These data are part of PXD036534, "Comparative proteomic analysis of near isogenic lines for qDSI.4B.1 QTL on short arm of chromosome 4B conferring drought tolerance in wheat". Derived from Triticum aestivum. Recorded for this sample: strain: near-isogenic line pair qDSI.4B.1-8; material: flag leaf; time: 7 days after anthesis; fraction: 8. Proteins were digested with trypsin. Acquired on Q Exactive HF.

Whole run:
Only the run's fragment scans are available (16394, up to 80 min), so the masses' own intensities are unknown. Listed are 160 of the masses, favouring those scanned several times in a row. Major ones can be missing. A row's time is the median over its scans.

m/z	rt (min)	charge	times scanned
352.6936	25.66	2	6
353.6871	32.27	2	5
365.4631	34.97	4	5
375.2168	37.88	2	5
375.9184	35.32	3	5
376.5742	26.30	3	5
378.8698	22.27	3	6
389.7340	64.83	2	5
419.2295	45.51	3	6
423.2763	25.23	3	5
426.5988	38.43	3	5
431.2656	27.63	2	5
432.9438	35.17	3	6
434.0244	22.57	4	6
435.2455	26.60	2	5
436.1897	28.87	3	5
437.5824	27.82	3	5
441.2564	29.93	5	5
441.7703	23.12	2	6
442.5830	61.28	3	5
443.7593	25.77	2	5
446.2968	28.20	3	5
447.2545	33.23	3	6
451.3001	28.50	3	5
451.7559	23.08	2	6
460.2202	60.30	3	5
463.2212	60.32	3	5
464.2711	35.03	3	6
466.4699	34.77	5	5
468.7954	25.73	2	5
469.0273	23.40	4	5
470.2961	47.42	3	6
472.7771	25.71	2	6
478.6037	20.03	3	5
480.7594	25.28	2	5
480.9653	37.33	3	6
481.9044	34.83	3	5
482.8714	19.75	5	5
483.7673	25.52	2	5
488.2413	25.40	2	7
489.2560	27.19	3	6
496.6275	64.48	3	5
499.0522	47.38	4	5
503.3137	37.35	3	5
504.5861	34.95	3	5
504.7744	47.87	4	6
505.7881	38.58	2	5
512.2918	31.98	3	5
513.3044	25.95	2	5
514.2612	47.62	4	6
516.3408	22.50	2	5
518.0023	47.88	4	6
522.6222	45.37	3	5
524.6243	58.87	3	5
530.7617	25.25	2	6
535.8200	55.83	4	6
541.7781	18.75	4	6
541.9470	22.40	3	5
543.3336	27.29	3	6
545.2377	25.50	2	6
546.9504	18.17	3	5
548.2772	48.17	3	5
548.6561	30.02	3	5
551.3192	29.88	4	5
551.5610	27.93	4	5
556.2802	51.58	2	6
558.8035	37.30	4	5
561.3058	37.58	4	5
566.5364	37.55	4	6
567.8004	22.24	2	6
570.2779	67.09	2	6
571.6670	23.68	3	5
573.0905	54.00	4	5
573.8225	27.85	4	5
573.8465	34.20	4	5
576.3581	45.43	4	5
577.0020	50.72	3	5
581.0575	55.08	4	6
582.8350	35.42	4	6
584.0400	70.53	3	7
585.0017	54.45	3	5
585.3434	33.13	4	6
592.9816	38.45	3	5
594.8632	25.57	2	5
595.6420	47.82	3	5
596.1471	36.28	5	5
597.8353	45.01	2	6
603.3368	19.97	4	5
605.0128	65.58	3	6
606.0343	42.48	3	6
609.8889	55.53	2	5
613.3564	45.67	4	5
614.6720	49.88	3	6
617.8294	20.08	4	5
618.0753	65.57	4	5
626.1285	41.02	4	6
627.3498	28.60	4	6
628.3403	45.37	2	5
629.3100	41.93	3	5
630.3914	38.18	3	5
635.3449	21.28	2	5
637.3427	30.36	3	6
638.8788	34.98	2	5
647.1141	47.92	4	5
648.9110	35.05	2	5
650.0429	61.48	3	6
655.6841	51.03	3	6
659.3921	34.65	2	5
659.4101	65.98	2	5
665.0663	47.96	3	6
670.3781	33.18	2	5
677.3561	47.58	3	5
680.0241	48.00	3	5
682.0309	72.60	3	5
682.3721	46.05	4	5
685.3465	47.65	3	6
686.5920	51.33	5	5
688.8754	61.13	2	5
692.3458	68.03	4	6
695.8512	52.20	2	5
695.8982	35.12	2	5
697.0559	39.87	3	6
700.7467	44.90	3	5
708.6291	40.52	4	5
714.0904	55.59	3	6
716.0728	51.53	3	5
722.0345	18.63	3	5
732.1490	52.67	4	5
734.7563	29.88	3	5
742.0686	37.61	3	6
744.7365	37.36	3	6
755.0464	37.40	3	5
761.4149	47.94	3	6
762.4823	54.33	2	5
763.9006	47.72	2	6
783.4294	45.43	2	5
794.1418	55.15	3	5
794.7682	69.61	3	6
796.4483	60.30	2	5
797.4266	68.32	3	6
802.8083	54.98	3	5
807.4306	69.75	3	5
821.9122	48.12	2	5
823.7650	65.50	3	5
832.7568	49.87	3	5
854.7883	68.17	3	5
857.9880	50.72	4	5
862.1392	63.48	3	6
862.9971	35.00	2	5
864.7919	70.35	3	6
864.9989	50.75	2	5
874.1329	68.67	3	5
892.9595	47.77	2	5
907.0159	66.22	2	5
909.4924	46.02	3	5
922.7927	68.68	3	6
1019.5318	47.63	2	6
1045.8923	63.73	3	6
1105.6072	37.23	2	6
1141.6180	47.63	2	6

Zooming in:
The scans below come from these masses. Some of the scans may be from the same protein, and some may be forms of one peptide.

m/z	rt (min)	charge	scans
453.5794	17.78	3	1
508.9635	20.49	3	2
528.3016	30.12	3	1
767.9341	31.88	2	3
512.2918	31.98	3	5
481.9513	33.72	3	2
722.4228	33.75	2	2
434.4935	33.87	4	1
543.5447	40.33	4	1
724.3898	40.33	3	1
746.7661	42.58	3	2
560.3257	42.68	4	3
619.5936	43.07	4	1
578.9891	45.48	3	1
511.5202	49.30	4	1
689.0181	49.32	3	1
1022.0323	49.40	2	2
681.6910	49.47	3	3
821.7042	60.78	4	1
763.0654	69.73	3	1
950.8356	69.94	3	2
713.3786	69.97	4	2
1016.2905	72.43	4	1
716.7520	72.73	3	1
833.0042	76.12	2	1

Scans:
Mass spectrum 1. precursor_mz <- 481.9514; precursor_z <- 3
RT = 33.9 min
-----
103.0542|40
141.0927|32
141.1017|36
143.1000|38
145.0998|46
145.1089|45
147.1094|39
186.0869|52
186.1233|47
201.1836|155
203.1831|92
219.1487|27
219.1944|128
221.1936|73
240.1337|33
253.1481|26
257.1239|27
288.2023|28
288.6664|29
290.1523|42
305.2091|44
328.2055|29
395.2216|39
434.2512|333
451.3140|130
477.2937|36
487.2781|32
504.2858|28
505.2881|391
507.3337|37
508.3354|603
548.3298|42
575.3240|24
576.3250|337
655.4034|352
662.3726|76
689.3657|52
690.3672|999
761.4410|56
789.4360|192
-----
Best candidate: (itraq8)-EAANVFGK(itraq8)
Chance of being right: 0.99
Fragment assignments: 186.0869 [int AN], 257.1239 [int AAN], 305.2091 [cleaved tag], 328.2055 [y3^2], 434.2512 [b1], 451.3140 [y1], 477.2937 [a2], 487.2781 [b2-H2O], 505.2881 [b2], 508.3354 [y2], 548.3298 [a3], 576.3250 [b3], 655.4034 [y3], 662.3726 [a4], 690.3672 [b4], 761.4410 [a5], 789.4360 [b5]

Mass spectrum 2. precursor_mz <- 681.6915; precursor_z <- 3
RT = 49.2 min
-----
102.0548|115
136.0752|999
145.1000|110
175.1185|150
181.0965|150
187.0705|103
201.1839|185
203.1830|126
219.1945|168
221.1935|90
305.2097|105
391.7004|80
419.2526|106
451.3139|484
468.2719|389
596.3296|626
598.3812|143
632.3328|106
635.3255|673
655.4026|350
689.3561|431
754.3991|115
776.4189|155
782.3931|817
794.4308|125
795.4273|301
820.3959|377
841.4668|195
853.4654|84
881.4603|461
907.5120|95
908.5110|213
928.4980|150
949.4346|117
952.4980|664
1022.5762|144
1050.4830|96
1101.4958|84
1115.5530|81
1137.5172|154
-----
Best candidate: (itraq8)-NTDFVAYSGEGFK(itraq8)
Chance of being right: 0.99
Fragment assignments: 102.0548 [imm. E], 136.0752 [imm. Y], 187.0705 [int GE], 305.2097 [cleaved tag], 419.2526 [b1], 451.3139 [y1], 598.3812 [y2], 635.3255 [b3], 655.4026 [y3], 754.3991 [a4], 782.3931 [b4], 841.4668 [y5], 853.4654 [a5], 881.4603 [b5], 928.4980 [y6], 952.4980 [b6], 1115.5530 [b7]

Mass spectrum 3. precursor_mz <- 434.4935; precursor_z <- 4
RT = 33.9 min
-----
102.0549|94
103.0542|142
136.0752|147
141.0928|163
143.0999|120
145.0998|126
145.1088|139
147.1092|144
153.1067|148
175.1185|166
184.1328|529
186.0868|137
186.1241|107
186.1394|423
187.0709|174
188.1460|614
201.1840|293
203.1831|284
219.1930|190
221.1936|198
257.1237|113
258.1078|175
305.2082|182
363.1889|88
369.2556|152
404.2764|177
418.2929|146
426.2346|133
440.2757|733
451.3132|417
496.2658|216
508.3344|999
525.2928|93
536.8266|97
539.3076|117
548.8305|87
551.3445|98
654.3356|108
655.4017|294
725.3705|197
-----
Against scan 1, the neutral mass is about 291.11 Da heavier. The peaks in common include scan 1's y1, y2 and y3. Moved by the same mass: scan 1's b1 to 725.3705 (b4 here).
Best candidate: (itraq8)-AYGEAANVFGK(itraq8)
Chance of being right: 0.99
Fragment assignments: 102.0549 [imm. E], 136.0752 [imm. Y], 257.1237 [int AAN], 258.1078 [int GEA], 305.2082 [cleaved tag], 451.3132 [y1], 508.3344 [y2], 539.3076 [b2], 655.4017 [y3], 725.3705 [b4]

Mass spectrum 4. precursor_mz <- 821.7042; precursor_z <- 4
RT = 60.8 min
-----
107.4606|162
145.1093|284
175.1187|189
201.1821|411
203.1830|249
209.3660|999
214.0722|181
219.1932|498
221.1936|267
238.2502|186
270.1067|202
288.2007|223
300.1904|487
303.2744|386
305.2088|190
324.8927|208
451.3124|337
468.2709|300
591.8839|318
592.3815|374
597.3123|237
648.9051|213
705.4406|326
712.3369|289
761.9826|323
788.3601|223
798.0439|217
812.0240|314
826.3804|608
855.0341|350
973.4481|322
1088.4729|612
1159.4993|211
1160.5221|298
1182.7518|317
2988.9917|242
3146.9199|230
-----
Best candidate: (itraq8)-YEDNFDATSNLSVIINPTTK(itraq8)K(itraq8) picked at isotope +1
Chance of being right: 0.98
Fragment assignments: 300.1904 [int LSV], 305.2088 [cleaved tag], 451.3124 [y1], 468.2709 [b1], 591.8839 [y5^2], 592.3815 [y5^2+i], 597.3123 [b2], 648.9051 [y6^2], 705.4406 [y7^2], 712.3369 [b3], 761.9826 [y8^2], 826.3804 [b4], 855.0341 [y10^2], 973.4481 [b5], 1088.4729 [b6], 1159.4993 [b7], 1182.7518 [y5]

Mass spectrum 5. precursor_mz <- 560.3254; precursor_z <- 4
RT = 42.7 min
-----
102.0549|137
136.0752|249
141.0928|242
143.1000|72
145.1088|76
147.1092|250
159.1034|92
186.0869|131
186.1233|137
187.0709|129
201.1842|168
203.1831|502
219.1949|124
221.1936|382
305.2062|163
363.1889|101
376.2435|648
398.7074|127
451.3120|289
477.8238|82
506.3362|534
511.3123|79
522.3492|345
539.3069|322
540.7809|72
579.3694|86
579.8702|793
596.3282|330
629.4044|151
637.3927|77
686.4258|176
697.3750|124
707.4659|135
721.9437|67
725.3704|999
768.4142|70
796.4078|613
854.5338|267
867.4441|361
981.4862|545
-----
Compared with scan 3, this peptide measures about 503.33 Da heavier. The peaks in common include that scan's b2, b4 and y1.
Best candidate: (itraq8)-AYGEAANVFGK(itraq8)AK(itraq8)
Chance of being right: 0.90
Fragment assignments: 102.0549 [imm. E], 136.0752 [imm. Y], 186.0869 [int AN], 187.0709 [int GE], 376.2435 [b1], 451.3120 [y1], 477.8238 [y3^2], 506.3362 [y4^2], 511.3123 [a2], 522.3492 [y2], 539.3069 [b2], 579.8702 [y5^2], 596.3282 [b3], 629.4044 [y6^2], 637.3927 [int FGK(itraq8)], 686.4258 [y7^2], 697.3750 [a4], 721.9437 [y8^2], 725.3704 [b4], 768.4142 [a5], 796.4078 [b5], 867.4441 [b6], 981.4862 [b7]

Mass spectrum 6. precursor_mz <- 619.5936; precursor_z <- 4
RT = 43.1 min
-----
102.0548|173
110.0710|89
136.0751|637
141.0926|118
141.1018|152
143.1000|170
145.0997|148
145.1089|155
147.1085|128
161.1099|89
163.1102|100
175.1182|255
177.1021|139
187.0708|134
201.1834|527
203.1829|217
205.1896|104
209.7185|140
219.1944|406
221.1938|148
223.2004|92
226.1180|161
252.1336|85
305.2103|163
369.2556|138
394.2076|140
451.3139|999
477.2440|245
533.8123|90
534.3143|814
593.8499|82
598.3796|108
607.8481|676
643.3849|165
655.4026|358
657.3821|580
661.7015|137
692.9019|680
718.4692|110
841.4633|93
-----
Relative to scan 2, this peptide measures about 432.29 Da heavier. Recurring here: scan 2's y1, y2, y3 and y5.
Best candidate: (itraq8)-K(itraq8)NTDFVAYSGEGFK(itraq8)
Chance of being right: 0.99
Fragment assignments: 102.0548 [imm. E], 136.0751 [imm. Y], 187.0708 [int GE], 305.2103 [cleaved tag], 369.2556 [b1^2], 451.3139 [y1], 534.3143 [b4^2], 598.3796 [y2], 607.8481 [b5^2], 655.4026 [y3], 657.3821 [b6^2], 692.9019 [b7^2], 841.4633 [y5]

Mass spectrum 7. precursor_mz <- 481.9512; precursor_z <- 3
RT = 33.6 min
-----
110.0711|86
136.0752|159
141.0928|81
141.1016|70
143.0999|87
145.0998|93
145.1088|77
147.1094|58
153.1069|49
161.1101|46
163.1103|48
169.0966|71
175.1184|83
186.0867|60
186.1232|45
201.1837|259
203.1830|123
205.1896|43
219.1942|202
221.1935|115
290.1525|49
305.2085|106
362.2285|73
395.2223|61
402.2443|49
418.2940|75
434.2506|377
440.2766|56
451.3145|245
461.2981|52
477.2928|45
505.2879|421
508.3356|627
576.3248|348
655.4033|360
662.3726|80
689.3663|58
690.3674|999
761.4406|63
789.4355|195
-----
The same precursor as scan 1 and at about the same time. Recurring here: scan 1's b1, b2, b3, b4, b5, y1, y2 and y3.
Best candidate: (itraq8)-EAANVFGK(itraq8)
Chance of being right: 0.99
Fragment assignments: 186.0867 [int AN], 305.2085 [cleaved tag], 434.2506 [b1], 451.3145 [y1], 477.2928 [a2], 505.2879 [b2], 508.3356 [y2], 576.3248 [b3], 655.4033 [y3], 662.3726 [a4], 690.3674 [b4], 761.4406 [a5], 789.4355 [b5]

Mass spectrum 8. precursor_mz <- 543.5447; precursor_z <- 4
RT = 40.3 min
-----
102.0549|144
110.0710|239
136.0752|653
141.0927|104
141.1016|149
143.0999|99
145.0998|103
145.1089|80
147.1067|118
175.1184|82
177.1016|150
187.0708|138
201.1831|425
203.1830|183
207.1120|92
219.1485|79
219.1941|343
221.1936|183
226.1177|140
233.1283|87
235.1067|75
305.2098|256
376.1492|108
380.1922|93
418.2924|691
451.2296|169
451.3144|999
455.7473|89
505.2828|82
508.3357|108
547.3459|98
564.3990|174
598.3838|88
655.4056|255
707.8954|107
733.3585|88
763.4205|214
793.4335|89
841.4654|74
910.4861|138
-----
Relative to scan 6, the neutral mass is about 304.20 Da lighter. Recurring here: that scan's y1, y2, y3 and y5. Moved by the same mass, divided by the ion's charge: that scan's b5^2 to 455.7473, b6^2 to 505.2828.
Best candidate: K(itraq8)NTDFVAYSGEGFK(itraq8)
Chance of being right: 0.90
Other candidates: (itraq8)-KNTDFVAYSGEGFK(itraq8), 0.05
These differ only in where the modification sits.
Fragment assignments (best match): 102.0549 [imm. E], 136.0752 [imm. Y], 305.2098 [cleaved tag], 451.3144 [y1], 455.7473 [b5^2], 505.2828 [b6^2], 547.3459 [b2], 598.3838 [y2], 655.4056 [y3], 763.4205 [b4], 841.4654 [y5], 910.4861 [b5]

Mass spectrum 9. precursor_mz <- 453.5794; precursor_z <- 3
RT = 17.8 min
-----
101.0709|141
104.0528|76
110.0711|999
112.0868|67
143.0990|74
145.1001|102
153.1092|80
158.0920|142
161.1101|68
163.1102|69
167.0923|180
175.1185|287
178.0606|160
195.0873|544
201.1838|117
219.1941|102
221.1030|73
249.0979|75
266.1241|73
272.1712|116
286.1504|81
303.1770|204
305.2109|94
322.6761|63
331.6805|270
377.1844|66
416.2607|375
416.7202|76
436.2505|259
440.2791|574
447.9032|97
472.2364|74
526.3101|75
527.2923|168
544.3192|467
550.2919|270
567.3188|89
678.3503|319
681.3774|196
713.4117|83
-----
Best candidate: (itraq8)-MNQHQLGAR
Chance of being right: 0.99
Fragment assignments: 101.0709 [imm. Q], 104.0528 [imm. M], 110.0711 [imm. H], 112.0868 [imm. R-NH3], 158.0920 [y1-NH3], 175.1185 [y1], 266.1241 [int QH], 286.1504 [y3-NH3], 303.1770 [y3], 305.2109 [cleaved tag], 416.2607 [y4], 436.2505 [b1], 447.9032 [parent-NH3^3], 472.2364 [b5^2], 527.2923 [y5-NH3], 544.3192 [y5], 550.2919 [b2], 678.3503 [b3], 681.3774 [y6]

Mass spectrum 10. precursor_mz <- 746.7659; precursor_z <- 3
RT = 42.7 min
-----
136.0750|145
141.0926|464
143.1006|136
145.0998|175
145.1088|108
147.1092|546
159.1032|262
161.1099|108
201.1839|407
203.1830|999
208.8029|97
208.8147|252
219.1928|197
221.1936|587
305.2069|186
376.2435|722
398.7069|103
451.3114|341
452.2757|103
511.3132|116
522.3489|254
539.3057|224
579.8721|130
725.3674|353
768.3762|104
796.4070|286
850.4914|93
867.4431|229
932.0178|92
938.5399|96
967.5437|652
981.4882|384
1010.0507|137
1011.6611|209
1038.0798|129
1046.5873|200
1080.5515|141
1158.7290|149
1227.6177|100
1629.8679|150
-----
The same neutral mass as scan 5, in a different charge state and at about the same time. Shared peaks include that scan's b2, b4, b5, b6, b7, y1, y2 and y5^2.
Best candidate: (itraq8)-AYGEAANVFGK(itraq8)AK(itraq8)
Chance of being right: 0.90
Fragment assignments: 136.0750 [imm. Y], 305.2069 [cleaved tag], 376.2435 [b1], 451.3114 [y1], 511.3132 [a2], 522.3489 [y2], 539.3057 [b2], 579.8721 [y5^2], 725.3674 [b4], 796.4070 [b5], 850.4914 [y11^2], 867.4431 [b6], 932.0178 [y12^2], 981.4882 [b7], 1011.6611 [y4], 1080.5515 [b8], 1158.7290 [y5], 1227.6177 [b9]

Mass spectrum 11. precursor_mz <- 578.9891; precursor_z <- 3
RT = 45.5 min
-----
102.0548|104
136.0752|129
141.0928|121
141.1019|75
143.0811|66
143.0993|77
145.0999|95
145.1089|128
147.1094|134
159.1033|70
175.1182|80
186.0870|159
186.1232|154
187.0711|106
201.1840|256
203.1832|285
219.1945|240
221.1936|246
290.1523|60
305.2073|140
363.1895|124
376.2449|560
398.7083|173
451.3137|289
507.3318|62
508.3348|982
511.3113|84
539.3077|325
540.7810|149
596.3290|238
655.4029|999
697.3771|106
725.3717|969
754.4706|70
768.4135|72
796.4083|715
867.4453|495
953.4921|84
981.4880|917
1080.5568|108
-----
Same neutral mass as scan 3, in a different charge state, but 12 min later. The peaks in common include that scan's b2, b4, y1, y2 and y3.
Best candidate: (itraq8)-AYGEAANVFGK(itraq8)
Chance of being right: 0.99
Fragment assignments: 102.0548 [imm. E], 136.0752 [imm. Y], 143.0811 [int AA], 186.0870 [int AN], 187.0711 [int GE], 376.2449 [b1], 451.3137 [y1], 508.3348 [y2], 511.3113 [a2], 539.3077 [b2], 596.3290 [b3], 655.4029 [y3], 697.3771 [a4], 725.3717 [b4], 754.4706 [y4], 768.4135 [a5], 796.4083 [b5], 867.4453 [b6], 953.4921 [a7], 981.4880 [b7], 1080.5568 [b8]

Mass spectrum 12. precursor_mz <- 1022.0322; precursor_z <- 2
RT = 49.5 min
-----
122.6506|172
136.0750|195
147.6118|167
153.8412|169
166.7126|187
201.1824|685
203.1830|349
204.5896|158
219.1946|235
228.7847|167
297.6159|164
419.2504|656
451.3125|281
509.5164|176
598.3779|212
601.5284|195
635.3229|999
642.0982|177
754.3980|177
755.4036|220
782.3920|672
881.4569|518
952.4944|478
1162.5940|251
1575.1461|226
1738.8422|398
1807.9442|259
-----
The same neutral mass as scan 2, at another charge and at about the same time. The peaks in common include scan 2's b1, b3, b4, b5, b6, y1 and y2.
Best candidate: (itraq8)-NTDFVAYSGEGFK(itraq8)
Chance of being right: 0.99
Fragment assignments: 136.0750 [imm. Y], 419.2504 [b1], 451.3125 [y1], 598.3779 [y2], 635.3229 [b3], 754.3980 [a4], 782.3920 [b4], 881.4569 [b5], 952.4944 [b6], 1162.5940 [y8]

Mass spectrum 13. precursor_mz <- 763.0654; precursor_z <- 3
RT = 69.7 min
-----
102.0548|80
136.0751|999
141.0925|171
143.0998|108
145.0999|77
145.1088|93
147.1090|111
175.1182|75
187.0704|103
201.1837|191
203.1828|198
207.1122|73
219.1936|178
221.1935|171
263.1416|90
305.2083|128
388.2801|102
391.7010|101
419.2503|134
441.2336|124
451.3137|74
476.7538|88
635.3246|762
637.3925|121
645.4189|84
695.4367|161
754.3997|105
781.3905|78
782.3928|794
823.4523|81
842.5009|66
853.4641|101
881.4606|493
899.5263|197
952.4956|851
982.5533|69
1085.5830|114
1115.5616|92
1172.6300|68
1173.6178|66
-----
Relative to scan 2, the neutral mass is about 244.12 Da heavier. Recurring here: that scan's b1, b3, b4, b5, b6 and b7. Shifted by that mass: that scan's y1 to 695.4367 (y3 here), y2 to 842.5009 (y4 here), y3 to 899.5263 (y5 here), y5 to 1085.5830 (y7 here), y6 to 1172.6300 (y8 here).
Best candidate: (itraq8)-NTDFVAYSGEGFK(itraq8)LM
Chance of being right: 0.99
Fragment assignments: 102.0548 [imm. E], 136.0751 [imm. Y], 187.0704 [int GE], 263.1416 [y2], 305.2083 [cleaved tag], 419.2503 [b1], 635.3246 [b3], 637.3925 [int GFK(itraq8)], 695.4367 [y3], 754.3997 [a4], 782.3928 [b4], 842.5009 [y4], 853.4641 [a5], 881.4606 [b5], 899.5263 [y5], 952.4956 [b6], 1085.5830 [y7], 1115.5616 [b7], 1172.6300 [y8]

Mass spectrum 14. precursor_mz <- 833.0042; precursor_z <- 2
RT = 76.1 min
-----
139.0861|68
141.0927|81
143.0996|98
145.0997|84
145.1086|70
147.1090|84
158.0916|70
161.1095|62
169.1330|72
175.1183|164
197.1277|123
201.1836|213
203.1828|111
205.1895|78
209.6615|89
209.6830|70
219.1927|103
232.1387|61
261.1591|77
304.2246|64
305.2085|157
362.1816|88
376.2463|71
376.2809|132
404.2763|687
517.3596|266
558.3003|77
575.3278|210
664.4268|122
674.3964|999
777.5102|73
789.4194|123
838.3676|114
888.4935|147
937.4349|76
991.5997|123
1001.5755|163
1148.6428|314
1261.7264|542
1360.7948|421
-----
Best candidate: (itraq8)-VIFLVDVPVFGR
Chance of being right: 0.99
Fragment assignments: 158.0916 [y1-NH3], 169.1330 [int VP-CO], 175.1183 [y1], 197.1277 [int VP], 232.1387 [y2], 261.1591 [int IF], 305.2085 [cleaved tag], 362.1816 [y3-NH3], 376.2809 [a1], 404.2763 [b1], 517.3596 [b2], 558.3003 [y5-NH3], 575.3278 [y5], 664.4268 [b3], 674.3964 [y6], 777.5102 [b4], 789.4194 [y7], 888.4935 [y8], 991.5997 [b6], 1001.5755 [y9], 1148.6428 [y10], 1261.7264 [y11]

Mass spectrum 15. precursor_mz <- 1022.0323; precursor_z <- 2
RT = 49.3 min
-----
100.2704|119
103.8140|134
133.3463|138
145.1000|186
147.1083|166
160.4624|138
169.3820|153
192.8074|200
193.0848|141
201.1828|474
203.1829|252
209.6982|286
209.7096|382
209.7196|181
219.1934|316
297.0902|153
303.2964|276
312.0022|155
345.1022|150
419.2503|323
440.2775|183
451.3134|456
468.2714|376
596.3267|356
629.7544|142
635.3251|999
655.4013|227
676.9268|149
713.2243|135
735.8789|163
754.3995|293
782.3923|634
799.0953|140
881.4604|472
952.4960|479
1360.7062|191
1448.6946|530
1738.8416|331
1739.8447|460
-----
The same precursor as scan 12 and at about the same time. The peaks in common include scan 12's b1, b3, b4, b5, b6 and y1.
Best candidate: (itraq8)-NTDFVAYSGEGFK(itraq8)
Chance of being right: 0.99
Fragment assignments: 419.2503 [b1], 451.3134 [y1], 635.3251 [b3], 655.4013 [y3], 754.3995 [a4], 782.3923 [b4], 881.4604 [b5], 952.4960 [b6]

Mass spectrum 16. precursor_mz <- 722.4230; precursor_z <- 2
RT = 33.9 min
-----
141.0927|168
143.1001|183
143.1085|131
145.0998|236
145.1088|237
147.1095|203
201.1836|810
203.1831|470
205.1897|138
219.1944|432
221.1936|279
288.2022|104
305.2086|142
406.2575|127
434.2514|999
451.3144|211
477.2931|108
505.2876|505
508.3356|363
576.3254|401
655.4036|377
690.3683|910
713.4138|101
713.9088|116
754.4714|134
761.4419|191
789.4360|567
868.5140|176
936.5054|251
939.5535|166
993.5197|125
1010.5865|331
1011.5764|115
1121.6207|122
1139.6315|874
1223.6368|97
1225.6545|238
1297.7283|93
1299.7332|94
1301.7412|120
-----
The same neutral mass as scan 7, in a different charge state and at about the same time. The peaks in common include scan 7's b1, b2, b3, b4, b5, y1, y2 and y3.
Best candidate: (itraq8)-EAANVFGK(itraq8)
Chance of being right: 0.99
Fragment assignments: 305.2086 [cleaved tag], 406.2575 [a1], 434.2514 [b1], 451.3144 [y1], 477.2931 [a2], 505.2876 [b2], 508.3356 [y2], 576.3254 [b3], 655.4036 [y3], 690.3683 [b4], 713.4138 [parent-H2O^2], 713.9088 [parent-NH3^2], 754.4714 [y4], 761.4419 [a5], 789.4360 [b5], 868.5140 [y5], 936.5054 [b6], 939.5535 [y6], 993.5197 [b7], 1010.5865 [y7]

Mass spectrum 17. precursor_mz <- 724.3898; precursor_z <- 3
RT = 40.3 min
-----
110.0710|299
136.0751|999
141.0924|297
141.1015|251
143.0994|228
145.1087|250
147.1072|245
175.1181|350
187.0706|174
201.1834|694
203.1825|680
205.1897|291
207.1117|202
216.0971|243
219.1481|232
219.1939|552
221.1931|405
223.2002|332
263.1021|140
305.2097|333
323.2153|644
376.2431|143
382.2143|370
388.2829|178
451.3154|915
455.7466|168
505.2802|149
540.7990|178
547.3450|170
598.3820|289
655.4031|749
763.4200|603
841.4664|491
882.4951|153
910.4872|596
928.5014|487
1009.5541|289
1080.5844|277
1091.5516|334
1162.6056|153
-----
Same neutral mass as scan 8, in a different charge state and at about the same time. Shared peaks include that scan's b4, b5, b5^2, b6^2, y1, y2, y3 and y5.
Best candidate: K(itraq8)NTDFVAYSGEGFK(itraq8)
Chance of being right: 0.75
Other candidates: (itraq8)-KNTDFVAYSGEGFK(itraq8), 0.20
These differ only in where the modification sits.
Fragment assignments (best match): 136.0751 [imm. Y], 187.0706 [int GE], 216.0971 [int NT], 263.1021 [int DF], 305.2097 [cleaved tag], 382.2143 [b4^2], 451.3154 [y1], 455.7466 [b5^2], 505.2802 [b6^2], 540.7990 [b7^2], 547.3450 [b2], 598.3820 [y2], 655.4031 [y3], 763.4200 [b4], 841.4664 [y5], 882.4951 [a5], 910.4872 [b5], 928.5014 [y6], 1009.5541 [b6], 1080.5844 [b7], 1091.5516 [y7], 1162.6056 [y8]

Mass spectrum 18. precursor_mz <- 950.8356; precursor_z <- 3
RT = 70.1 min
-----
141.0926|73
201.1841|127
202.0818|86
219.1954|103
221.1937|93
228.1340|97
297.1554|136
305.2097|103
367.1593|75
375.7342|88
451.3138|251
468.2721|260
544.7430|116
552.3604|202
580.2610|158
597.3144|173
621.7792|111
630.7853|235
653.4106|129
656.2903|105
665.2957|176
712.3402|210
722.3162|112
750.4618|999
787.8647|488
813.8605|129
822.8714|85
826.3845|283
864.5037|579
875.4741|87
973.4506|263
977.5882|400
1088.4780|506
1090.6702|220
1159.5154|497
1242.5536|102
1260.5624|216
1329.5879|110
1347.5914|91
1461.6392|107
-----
Best candidate: (itraq8)-YEDNFDATSNLSVIINPTTK(itraq8)
Chance of being right: 0.99
Fragment assignments: 202.0818 [int SN], 228.1340 [int NL], 305.2097 [cleaved tag], 375.7342 [y4^2], 451.3138 [y1], 468.2721 [b1], 552.3604 [y2], 597.3144 [b2], 653.4106 [y3], 712.3402 [b3], 750.4618 [y4], 826.3845 [b4], 864.5037 [y5], 973.4506 [b5], 977.5882 [y6], 1088.4780 [b6], 1090.6702 [y7], 1159.5154 [b7], 1242.5536 [b8-H2O], 1260.5624 [b8], 1329.5879 [b9-H2O], 1347.5914 [b9], 1461.6392 [b10]

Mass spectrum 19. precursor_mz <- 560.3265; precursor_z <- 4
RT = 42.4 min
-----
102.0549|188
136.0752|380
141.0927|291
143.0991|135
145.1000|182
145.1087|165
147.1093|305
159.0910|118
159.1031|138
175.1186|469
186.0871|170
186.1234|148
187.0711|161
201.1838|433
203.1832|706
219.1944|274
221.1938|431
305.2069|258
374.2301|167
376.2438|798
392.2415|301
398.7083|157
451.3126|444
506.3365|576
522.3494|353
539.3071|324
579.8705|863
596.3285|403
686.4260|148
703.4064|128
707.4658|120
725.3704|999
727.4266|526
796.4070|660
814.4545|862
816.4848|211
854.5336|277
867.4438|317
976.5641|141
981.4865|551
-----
Same neutral mass as scan 10, at another charge and at about the same time. Recurring here: that scan's b2, b4, b5, b6, b7, y1, y2 and y5^2.
Best candidate: (itraq8)-AYGEAANVFGK(itraq8)AK(itraq8)
Chance of being right: 0.90
Fragment assignments: 102.0549 [imm. E], 136.0752 [imm. Y], 186.0871 [int AN], 187.0711 [int GE], 305.2069 [cleaved tag], 376.2438 [b1], 451.3126 [y1], 506.3365 [y4^2], 522.3494 [y2], 539.3071 [b2], 579.8705 [y5^2], 596.3285 [b3], 686.4260 [y7^2], 725.3704 [b4], 796.4070 [b5], 867.4438 [b6], 981.4865 [b7]

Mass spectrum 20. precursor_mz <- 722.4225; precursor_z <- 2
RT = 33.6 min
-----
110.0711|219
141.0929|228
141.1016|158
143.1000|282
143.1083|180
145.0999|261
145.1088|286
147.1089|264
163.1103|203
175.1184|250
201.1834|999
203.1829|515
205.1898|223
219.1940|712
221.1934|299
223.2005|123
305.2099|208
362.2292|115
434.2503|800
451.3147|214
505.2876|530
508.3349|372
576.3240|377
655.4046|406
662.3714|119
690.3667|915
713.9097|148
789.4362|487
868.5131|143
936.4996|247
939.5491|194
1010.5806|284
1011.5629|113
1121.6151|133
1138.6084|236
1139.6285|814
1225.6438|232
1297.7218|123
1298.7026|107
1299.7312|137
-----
Same precursor as scan 16 and at about the same time. The peaks in common include scan 16's b5, b6, y1, y2, y3, y5, y6 and y7.
Best candidate: (itraq8)-EAANVFGK(itraq8)
Chance of being right: 0.99
Fragment assignments: 305.2099 [cleaved tag], 434.2503 [b1], 451.3147 [y1], 505.2876 [b2], 508.3349 [y2], 576.3240 [b3], 655.4046 [y3], 662.3714 [a4], 690.3667 [b4], 713.9097 [parent-NH3^2], 789.4362 [b5], 868.5131 [y5], 936.4996 [b6], 939.5491 [y6], 1010.5806 [y7]

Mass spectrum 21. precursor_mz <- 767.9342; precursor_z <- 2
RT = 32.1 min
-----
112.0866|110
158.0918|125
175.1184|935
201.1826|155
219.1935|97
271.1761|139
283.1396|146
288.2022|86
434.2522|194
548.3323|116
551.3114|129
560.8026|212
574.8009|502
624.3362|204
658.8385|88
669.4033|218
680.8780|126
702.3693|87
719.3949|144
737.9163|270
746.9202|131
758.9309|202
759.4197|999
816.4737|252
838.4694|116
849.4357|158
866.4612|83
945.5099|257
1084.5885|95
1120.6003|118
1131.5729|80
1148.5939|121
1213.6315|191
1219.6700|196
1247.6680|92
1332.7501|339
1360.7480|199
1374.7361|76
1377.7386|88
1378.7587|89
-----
Best candidate: (itraq8)-EREFPGQVLR
Chance of being right: 0.99
Fragment assignments: 112.0866 [imm. R-NH3], 158.0918 [y1-NH3], 175.1184 [y1], 271.1761 [y2-NH3], 283.1396 [int PGQ], 288.2022 [y2], 434.2522 [b1], 551.3114 [y9^2], 574.8009 [b7^2], 624.3362 [b8^2], 669.4033 [y6], 680.8780 [b9^2], 702.3693 [b3-NH3], 719.3949 [b3], 758.9309 [parent-H2O^2], 759.4197 [parent-NH3^2], 816.4737 [y7], 838.4694 [a4], 849.4357 [b4-NH3], 866.4612 [b4], 945.5099 [y8], 1084.5885 [y9-NH3], 1120.6003 [a7], 1131.5729 [b7-NH3], 1148.5939 [b7], 1219.6700 [a8], 1247.6680 [b8], 1332.7501 [a9], 1360.7480 [b9]

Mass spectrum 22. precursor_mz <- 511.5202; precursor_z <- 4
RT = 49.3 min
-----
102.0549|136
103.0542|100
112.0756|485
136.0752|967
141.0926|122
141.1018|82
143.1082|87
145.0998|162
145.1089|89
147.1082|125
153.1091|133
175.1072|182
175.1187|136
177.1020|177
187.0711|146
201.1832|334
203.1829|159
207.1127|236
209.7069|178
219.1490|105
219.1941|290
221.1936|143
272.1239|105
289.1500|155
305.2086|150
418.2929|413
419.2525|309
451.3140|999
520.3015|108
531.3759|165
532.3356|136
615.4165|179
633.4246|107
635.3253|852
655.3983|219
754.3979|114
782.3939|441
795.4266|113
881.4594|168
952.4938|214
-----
The same neutral mass as scan 2, in a different charge state and at about the same time. Shared peaks include scan 2's b1, b3, b4, b5, b6, y1 and y3.
Best candidate: (itraq8)-NTDFVAYSGEGFK(itraq8)
Chance of being right: 0.99
Fragment assignments: 102.0549 [imm. E], 136.0752 [imm. Y], 187.0711 [int GE], 305.2086 [cleaved tag], 419.2525 [b1], 451.3140 [y1], 520.3015 [b2], 635.3253 [b3], 655.3983 [y3], 754.3979 [a4], 782.3939 [b4], 881.4594 [b5], 952.4938 [b6]

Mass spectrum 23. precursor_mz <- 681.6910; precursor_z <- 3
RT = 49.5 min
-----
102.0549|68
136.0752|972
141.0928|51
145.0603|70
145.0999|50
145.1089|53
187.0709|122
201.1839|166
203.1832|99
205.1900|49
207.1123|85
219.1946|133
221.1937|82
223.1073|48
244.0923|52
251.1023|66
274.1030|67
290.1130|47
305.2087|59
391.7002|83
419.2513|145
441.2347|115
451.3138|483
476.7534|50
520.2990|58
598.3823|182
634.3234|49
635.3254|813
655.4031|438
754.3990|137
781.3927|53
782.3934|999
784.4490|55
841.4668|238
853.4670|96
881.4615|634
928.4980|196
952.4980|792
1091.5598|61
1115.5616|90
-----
The same neutral mass as scan 22, in a different charge state and at about the same time. The peaks in common include scan 22's b1, b2, b3, b4, b5, b6, y1 and y3.
Best candidate: (itraq8)-NTDFVAYSGEGFK(itraq8)
Chance of being right: 0.99
Fragment assignments: 102.0549 [imm. E], 136.0752 [imm. Y], 145.0603 [int SG], 187.0709 [int GE], 223.1073 [int YS-CO], 244.0923 [int GEG], 251.1023 [int YS], 274.1030 [int SGE], 305.2087 [cleaved tag], 419.2513 [b1], 451.3138 [y1], 520.2990 [b2], 598.3823 [y2], 635.3254 [b3], 655.4031 [y3], 754.3990 [a4], 782.3934 [b4], 784.4490 [y4], 841.4668 [y5], 853.4670 [a5], 881.4615 [b5], 928.4980 [y6], 952.4980 [b6], 1091.5598 [y7], 1115.5616 [b7]

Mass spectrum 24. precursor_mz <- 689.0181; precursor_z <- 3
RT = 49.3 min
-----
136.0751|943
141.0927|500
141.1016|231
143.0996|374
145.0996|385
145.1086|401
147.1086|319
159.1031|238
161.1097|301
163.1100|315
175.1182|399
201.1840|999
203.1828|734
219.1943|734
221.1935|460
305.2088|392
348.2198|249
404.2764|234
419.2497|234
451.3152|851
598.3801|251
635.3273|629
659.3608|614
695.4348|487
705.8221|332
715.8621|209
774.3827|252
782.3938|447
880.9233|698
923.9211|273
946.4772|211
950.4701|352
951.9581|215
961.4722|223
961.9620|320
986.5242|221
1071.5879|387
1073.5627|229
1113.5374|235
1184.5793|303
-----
Compared with scan 2, this peptide measures about 21.98 Da heavier. The peaks in common include scan 2's b1, b3, b4, y1 and y2. Shifted by that mass: that scan's y6 to 950.4701.
Best candidate: (itraq8)-NTDFVAYSGEGFK(itraq8) with a sodium ion in place of a proton (+21.982 Da); the site is not settled
Chance of being right: 0.90
Fragment assignments: 136.0751 [imm. Y], 305.2088 [cleaved tag], 419.2497 [b1], 451.3152 [y1], 598.3801 [y2], 635.3273 [b3], 715.8621 [y10^2], 782.3938 [b4], 950.4701 [y6], 1113.5374 [y7], 1184.5793 [y8]

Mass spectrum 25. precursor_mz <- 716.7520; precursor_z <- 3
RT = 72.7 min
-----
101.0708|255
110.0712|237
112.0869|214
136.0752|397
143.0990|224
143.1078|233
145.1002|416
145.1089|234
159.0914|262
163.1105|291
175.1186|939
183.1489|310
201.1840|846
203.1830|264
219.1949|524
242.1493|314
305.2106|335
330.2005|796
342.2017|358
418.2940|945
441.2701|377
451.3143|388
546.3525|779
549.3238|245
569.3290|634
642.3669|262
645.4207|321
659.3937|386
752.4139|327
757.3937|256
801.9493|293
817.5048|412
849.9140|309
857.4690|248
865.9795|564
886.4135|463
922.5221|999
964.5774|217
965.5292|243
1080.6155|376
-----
Best candidate: (itraq8)-LQVTAFSPLIDTINRR
Chance of being right: 0.99
Fragment assignments: 101.0708 [imm. Q], 112.0869 [imm. R-NH3], 175.1186 [y1], 305.2106 [cleaved tag], 330.2005 [y5^2], 342.2017 [int LID], 418.2940 [b1], 546.3525 [b2], 549.3238 [y9^2], 642.3669 [y5-NH3], 645.4207 [b3], 659.3937 [y5], 752.4139 [y13^2], 757.3937 [y6-NH3], 801.9493 [y14^2], 817.5048 [b5], 857.4690 [y15-NH3^2], 865.9795 [y15^2], 964.5774 [b6], 1080.6155 [y9-NH3]

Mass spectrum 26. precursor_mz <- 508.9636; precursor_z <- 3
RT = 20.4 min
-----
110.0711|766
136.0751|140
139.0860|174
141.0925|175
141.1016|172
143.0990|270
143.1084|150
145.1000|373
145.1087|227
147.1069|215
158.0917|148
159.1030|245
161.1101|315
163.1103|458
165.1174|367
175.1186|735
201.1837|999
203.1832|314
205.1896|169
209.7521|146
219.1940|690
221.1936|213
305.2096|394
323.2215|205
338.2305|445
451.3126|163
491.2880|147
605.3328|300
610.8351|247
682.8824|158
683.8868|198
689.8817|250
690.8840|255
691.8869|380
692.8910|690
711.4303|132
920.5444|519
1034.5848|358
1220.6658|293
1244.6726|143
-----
Best candidate: (itraq8)-WNPSK(itraq8)ER
Chance of being right: 0.45
Fragment assignments: 158.0917 [y1-NH3], 175.1186 [y1], 305.2096 [cleaved tag], 491.2880 [b1], 605.3328 [b2], 920.5444 [y5], 1034.5848 [y6]

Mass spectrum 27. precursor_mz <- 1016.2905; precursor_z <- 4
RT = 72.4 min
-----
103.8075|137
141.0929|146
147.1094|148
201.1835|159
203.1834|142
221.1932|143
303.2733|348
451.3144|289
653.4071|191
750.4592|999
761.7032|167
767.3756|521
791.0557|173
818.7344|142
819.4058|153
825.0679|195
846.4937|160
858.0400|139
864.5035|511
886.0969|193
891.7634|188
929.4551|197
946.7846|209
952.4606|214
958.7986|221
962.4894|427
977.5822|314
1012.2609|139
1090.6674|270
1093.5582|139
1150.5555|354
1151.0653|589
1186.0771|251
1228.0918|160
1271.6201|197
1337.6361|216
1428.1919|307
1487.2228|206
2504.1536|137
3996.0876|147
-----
Compared with scan 18, this peptide measures about 1211.65 Da heavier. Shared peaks include that scan's y1, y3, y4, y5, y6 and y7.
Best candidate: (itraq8)-EREFPGQVLRYEDNFDATSNLSVIINPTTK(itraq8)
Chance of being right: 0.90
Fragment assignments: 451.3144 [y1], 653.4071 [y3], 750.4592 [y4], 767.3756 [b16^3], 791.0557 [b17^3], 846.4937 [y13^2], 864.5035 [y5], 891.7634 [b20^3], 929.4551 [b21^3], 962.4894 [b13^2], 977.5822 [y6], 1090.6674 [y7], 1150.5555 [b16^2], 1151.0653 [b16^2+i], 1186.0771 [b17^2], 1228.0918 [b18-NH3^2], 1428.1919 [b22-H2O^2]

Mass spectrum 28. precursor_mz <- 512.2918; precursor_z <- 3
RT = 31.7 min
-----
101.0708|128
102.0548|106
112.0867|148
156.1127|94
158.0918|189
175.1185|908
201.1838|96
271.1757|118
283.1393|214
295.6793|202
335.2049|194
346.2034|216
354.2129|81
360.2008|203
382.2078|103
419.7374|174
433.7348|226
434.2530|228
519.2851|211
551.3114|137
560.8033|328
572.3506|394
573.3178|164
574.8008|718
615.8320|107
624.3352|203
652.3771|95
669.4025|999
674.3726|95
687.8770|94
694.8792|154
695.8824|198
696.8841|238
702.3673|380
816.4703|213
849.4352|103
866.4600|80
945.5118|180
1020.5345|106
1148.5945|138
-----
The same neutral mass as scan 21, at another charge and at about the same time. The peaks in common include scan 21's b7, b7^2, b8^2, y1, y6, y7, y8 and y9^2.
Best candidate: (itraq8)-EREFPGQVLR
Chance of being right: 0.99
Fragment assignments: 101.0708 [imm. Q], 102.0548 [imm. E], 112.0867 [imm. R-NH3], 158.0918 [y1-NH3], 175.1185 [y1], 271.1757 [y2-NH3], 283.1393 [int PGQ], 295.6793 [b2^2], 335.2049 [y6^2], 360.2008 [b3^2], 382.2078 [int PGQV], 433.7348 [b4^2], 434.2530 [b1], 551.3114 [y9^2], 572.3506 [y5], 574.8008 [b7^2], 624.3352 [b8^2], 652.3771 [y6-NH3], 669.4025 [y6], 702.3673 [b3-NH3], 816.4703 [y7], 849.4352 [b4-NH3], 866.4600 [b4], 945.5118 [y8], 1020.5345 [b6], 1148.5945 [b7]

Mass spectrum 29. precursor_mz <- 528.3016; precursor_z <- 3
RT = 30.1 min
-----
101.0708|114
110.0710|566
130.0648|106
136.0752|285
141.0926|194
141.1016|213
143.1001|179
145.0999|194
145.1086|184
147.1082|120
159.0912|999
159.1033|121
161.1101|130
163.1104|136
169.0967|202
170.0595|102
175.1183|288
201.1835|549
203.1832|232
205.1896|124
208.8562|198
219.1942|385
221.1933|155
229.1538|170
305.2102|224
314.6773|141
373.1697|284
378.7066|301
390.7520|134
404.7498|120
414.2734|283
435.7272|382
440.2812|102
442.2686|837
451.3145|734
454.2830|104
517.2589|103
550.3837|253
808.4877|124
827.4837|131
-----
Best candidate: (itraq8)-HWQNYVK(itraq8)
Chance of being right: 0.99
Fragment assignments: 101.0708 [imm. Q], 110.0710 [imm. H], 136.0752 [imm. Y], 159.0912 [imm. W], 305.2102 [cleaved tag], 314.6773 [b2^2], 378.7066 [b3^2], 414.2734 [a1], 435.7272 [b4^2], 442.2686 [b1], 451.3145 [y1], 517.2589 [b5^2], 550.3837 [y2], 827.4837 [y4]

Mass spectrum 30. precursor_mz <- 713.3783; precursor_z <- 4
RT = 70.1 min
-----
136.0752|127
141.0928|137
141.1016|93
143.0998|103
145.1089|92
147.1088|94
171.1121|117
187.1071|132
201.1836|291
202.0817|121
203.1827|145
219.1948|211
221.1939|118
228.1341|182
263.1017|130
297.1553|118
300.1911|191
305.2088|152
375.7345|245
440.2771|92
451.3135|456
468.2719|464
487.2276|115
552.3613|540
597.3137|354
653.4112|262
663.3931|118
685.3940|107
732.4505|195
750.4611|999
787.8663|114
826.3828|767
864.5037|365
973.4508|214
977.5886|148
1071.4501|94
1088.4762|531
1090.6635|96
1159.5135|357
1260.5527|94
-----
Same neutral mass as scan 18, at another charge and at about the same time. Shared peaks include scan 18's y1, y2, y3, y4, y4^2, y5, y6 and y7.
Best candidate: (itraq8)-YEDNFDATSNLSVIINPTTK(itraq8)
Chance of being right: 0.99
Fragment assignments: 136.0752 [imm. Y], 187.1071 [int SV], 202.0817 [int SN], 228.1341 [int NL], 263.1017 [int FD], 300.1911 [int LSV], 305.2088 [cleaved tag], 375.7345 [y4^2], 440.2771 [a1], 451.3135 [y1], 468.2719 [b1], 552.3613 [y2], 597.3137 [b2], 653.4112 [y3], 732.4505 [y4-H2O], 750.4611 [y4], 826.3828 [b4], 864.5037 [y5], 973.4508 [b5], 977.5886 [y6], 1071.4501 [b6-NH3], 1088.4762 [b6], 1090.6635 [y7], 1159.5135 [b7], 1260.5527 [b8]

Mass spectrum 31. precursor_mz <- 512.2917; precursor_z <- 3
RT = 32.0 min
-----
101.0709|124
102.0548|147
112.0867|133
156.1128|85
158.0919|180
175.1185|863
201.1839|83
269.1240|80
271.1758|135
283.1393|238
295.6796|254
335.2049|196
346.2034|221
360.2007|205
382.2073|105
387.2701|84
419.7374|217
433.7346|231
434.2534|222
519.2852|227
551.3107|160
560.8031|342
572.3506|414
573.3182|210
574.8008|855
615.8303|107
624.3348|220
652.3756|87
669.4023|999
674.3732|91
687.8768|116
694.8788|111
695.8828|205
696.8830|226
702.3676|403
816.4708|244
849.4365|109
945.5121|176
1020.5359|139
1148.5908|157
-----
The same precursor as scan 28 and at about the same time. Recurring here: that scan's b8^2, y1, y5, y6, y6^2, y7, y8 and y9^2.
Best candidate: (itraq8)-EREFPGQVLR
Chance of being right: 0.99
Fragment assignments: 101.0709 [imm. Q], 102.0548 [imm. E], 112.0867 [imm. R-NH3], 158.0919 [y1-NH3], 175.1185 [y1], 271.1758 [y2-NH3], 283.1393 [int PGQ], 295.6796 [b2^2], 335.2049 [y6^2], 360.2007 [b3^2], 382.2073 [int PGQV], 387.2701 [y3], 433.7346 [b4^2], 434.2534 [b1], 551.3107 [y9^2], 572.3506 [y5], 574.8008 [b7^2], 624.3348 [b8^2], 652.3756 [y6-NH3], 669.4023 [y6], 702.3676 [b3-NH3], 816.4708 [y7], 849.4365 [b4-NH3], 945.5121 [y8], 1020.5359 [b6], 1148.5908 [b7]

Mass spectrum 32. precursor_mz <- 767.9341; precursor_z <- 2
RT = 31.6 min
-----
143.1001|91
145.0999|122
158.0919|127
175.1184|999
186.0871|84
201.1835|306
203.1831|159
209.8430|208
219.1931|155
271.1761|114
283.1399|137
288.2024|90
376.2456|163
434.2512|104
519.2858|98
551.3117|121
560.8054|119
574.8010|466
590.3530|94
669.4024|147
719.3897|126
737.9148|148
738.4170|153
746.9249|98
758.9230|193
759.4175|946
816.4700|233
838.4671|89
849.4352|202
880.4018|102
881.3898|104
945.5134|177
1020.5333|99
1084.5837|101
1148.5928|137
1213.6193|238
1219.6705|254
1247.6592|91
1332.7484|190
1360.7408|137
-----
The same neutral mass as scan 28, in a different charge state and at about the same time. Recurring here: scan 28's b6, b7, b7^2, y1, y6, y7, y8 and y9^2.
Best candidate: (itraq8)-EREFPGQVLR
Chance of being right: 0.99
Fragment assignments: 158.0919 [y1-NH3], 175.1184 [y1], 186.0871 [int GQ], 271.1761 [y2-NH3], 283.1399 [int PGQ], 288.2024 [y2], 434.2512 [b1], 551.3117 [y9^2], 574.8010 [b7^2], 590.3530 [b2], 669.4024 [y6], 719.3897 [b3], 758.9230 [parent-H2O^2], 759.4175 [parent-NH3^2], 816.4700 [y7], 849.4352 [b4-NH3], 945.5134 [y8], 1020.5333 [b6], 1084.5837 [y9-NH3], 1148.5928 [b7], 1219.6705 [a8], 1247.6592 [b8], 1332.7484 [a9], 1360.7408 [b9]

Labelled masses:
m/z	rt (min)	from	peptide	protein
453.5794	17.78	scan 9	(itraq8)-MNQHQLGAR	60S ribosomal protein L13 (A0A9R1N0C5)
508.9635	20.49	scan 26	(itraq8)-WNPSK(itraq8)ER (only a guess)	PSBP, if the peptide is right
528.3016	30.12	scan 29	(itraq8)-HWQNYVK(itraq8)	60S ribosomal protein L13 (A0A9R1N0C5)
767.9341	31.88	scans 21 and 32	(itraq8)-EREFPGQVLR	PSBP
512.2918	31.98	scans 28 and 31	(itraq8)-EREFPGQVLR	PSBP
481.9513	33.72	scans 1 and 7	(itraq8)-EAANVFGK(itraq8)	PSBP
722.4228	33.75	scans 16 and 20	(itraq8)-EAANVFGK(itraq8)	PSBP
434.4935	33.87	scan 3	(itraq8)-AYGEAANVFGK(itraq8)	PSBP
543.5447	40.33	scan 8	K(itraq8)NTDFVAYSGEGFK(itraq8) (site uncertain)	PSBP
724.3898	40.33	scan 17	K(itraq8)NTDFVAYSGEGFK(itraq8) (site uncertain)	PSBP
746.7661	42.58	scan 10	(itraq8)-AYGEAANVFGK(itraq8)AK(itraq8)	PSBP
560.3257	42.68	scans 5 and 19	(itraq8)-AYGEAANVFGK(itraq8)AK(itraq8)	PSBP
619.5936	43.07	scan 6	(itraq8)-K(itraq8)NTDFVAYSGEGFK(itraq8)	PSBP
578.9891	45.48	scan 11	(itraq8)-AYGEAANVFGK(itraq8)	PSBP
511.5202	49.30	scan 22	(itraq8)-NTDFVAYSGEGFK(itraq8)	PSBP
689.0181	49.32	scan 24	(itraq8)-NTDFVAYSGEGFK(itraq8), carrying a sodium ion in place of a proton (+21.982 Da) at an undetermined site	PSBP
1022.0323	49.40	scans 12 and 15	(itraq8)-NTDFVAYSGEGFK(itraq8)	PSBP
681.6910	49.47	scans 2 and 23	(itraq8)-NTDFVAYSGEGFK(itraq8)	PSBP
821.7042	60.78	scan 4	(itraq8)-YEDNFDATSNLSVIINPTTK(itraq8)K(itraq8) picked at isotope +1	PSBP
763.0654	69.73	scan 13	(itraq8)-NTDFVAYSGEGFK(itraq8)LM	PSBP
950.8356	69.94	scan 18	(itraq8)-YEDNFDATSNLSVIINPTTK(itraq8)	PSBP
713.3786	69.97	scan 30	(itraq8)-YEDNFDATSNLSVIINPTTK(itraq8)	PSBP
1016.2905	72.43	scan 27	(itraq8)-EREFPGQVLRYEDNFDATSNLSVIINPTTK(itraq8)	PSBP
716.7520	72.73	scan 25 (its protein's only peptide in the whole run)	(itraq8)-LQVTAFSPLIDTINRR	Alpha/beta hydrolase fold-3 domain-containing protein (A0A3B6C1L9) (rests on one peptide)
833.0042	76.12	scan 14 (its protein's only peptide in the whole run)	(itraq8)-VIFLVDVPVFGR	Water stress and hypersensitive response domain-containing protein (A0A3B6HYS0) (rests on one peptide)

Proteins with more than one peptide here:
- Scans 1, 2, 3, 4, 5, 6, 7, 8, 10, 11, 12, 13, 15, 16, 17, 18, 19, 20, 21, 22, 23, 24, 27, 28, 30, 31 and 32: 10 peptides of Oxygen-evolving enhancer protein 2, chloroplastic (PSBP, Q00434). These scans cover residues 74-102 and 112-142 of its 258 residues. Scan 26 may belong here too.
- Scans 9 and 29: 2 peptides of 60S ribosomal protein L13 (CFC21_098014, A0A9R1N0C5). These scans cover residues 16-22 and 187-195 of its 208 residues.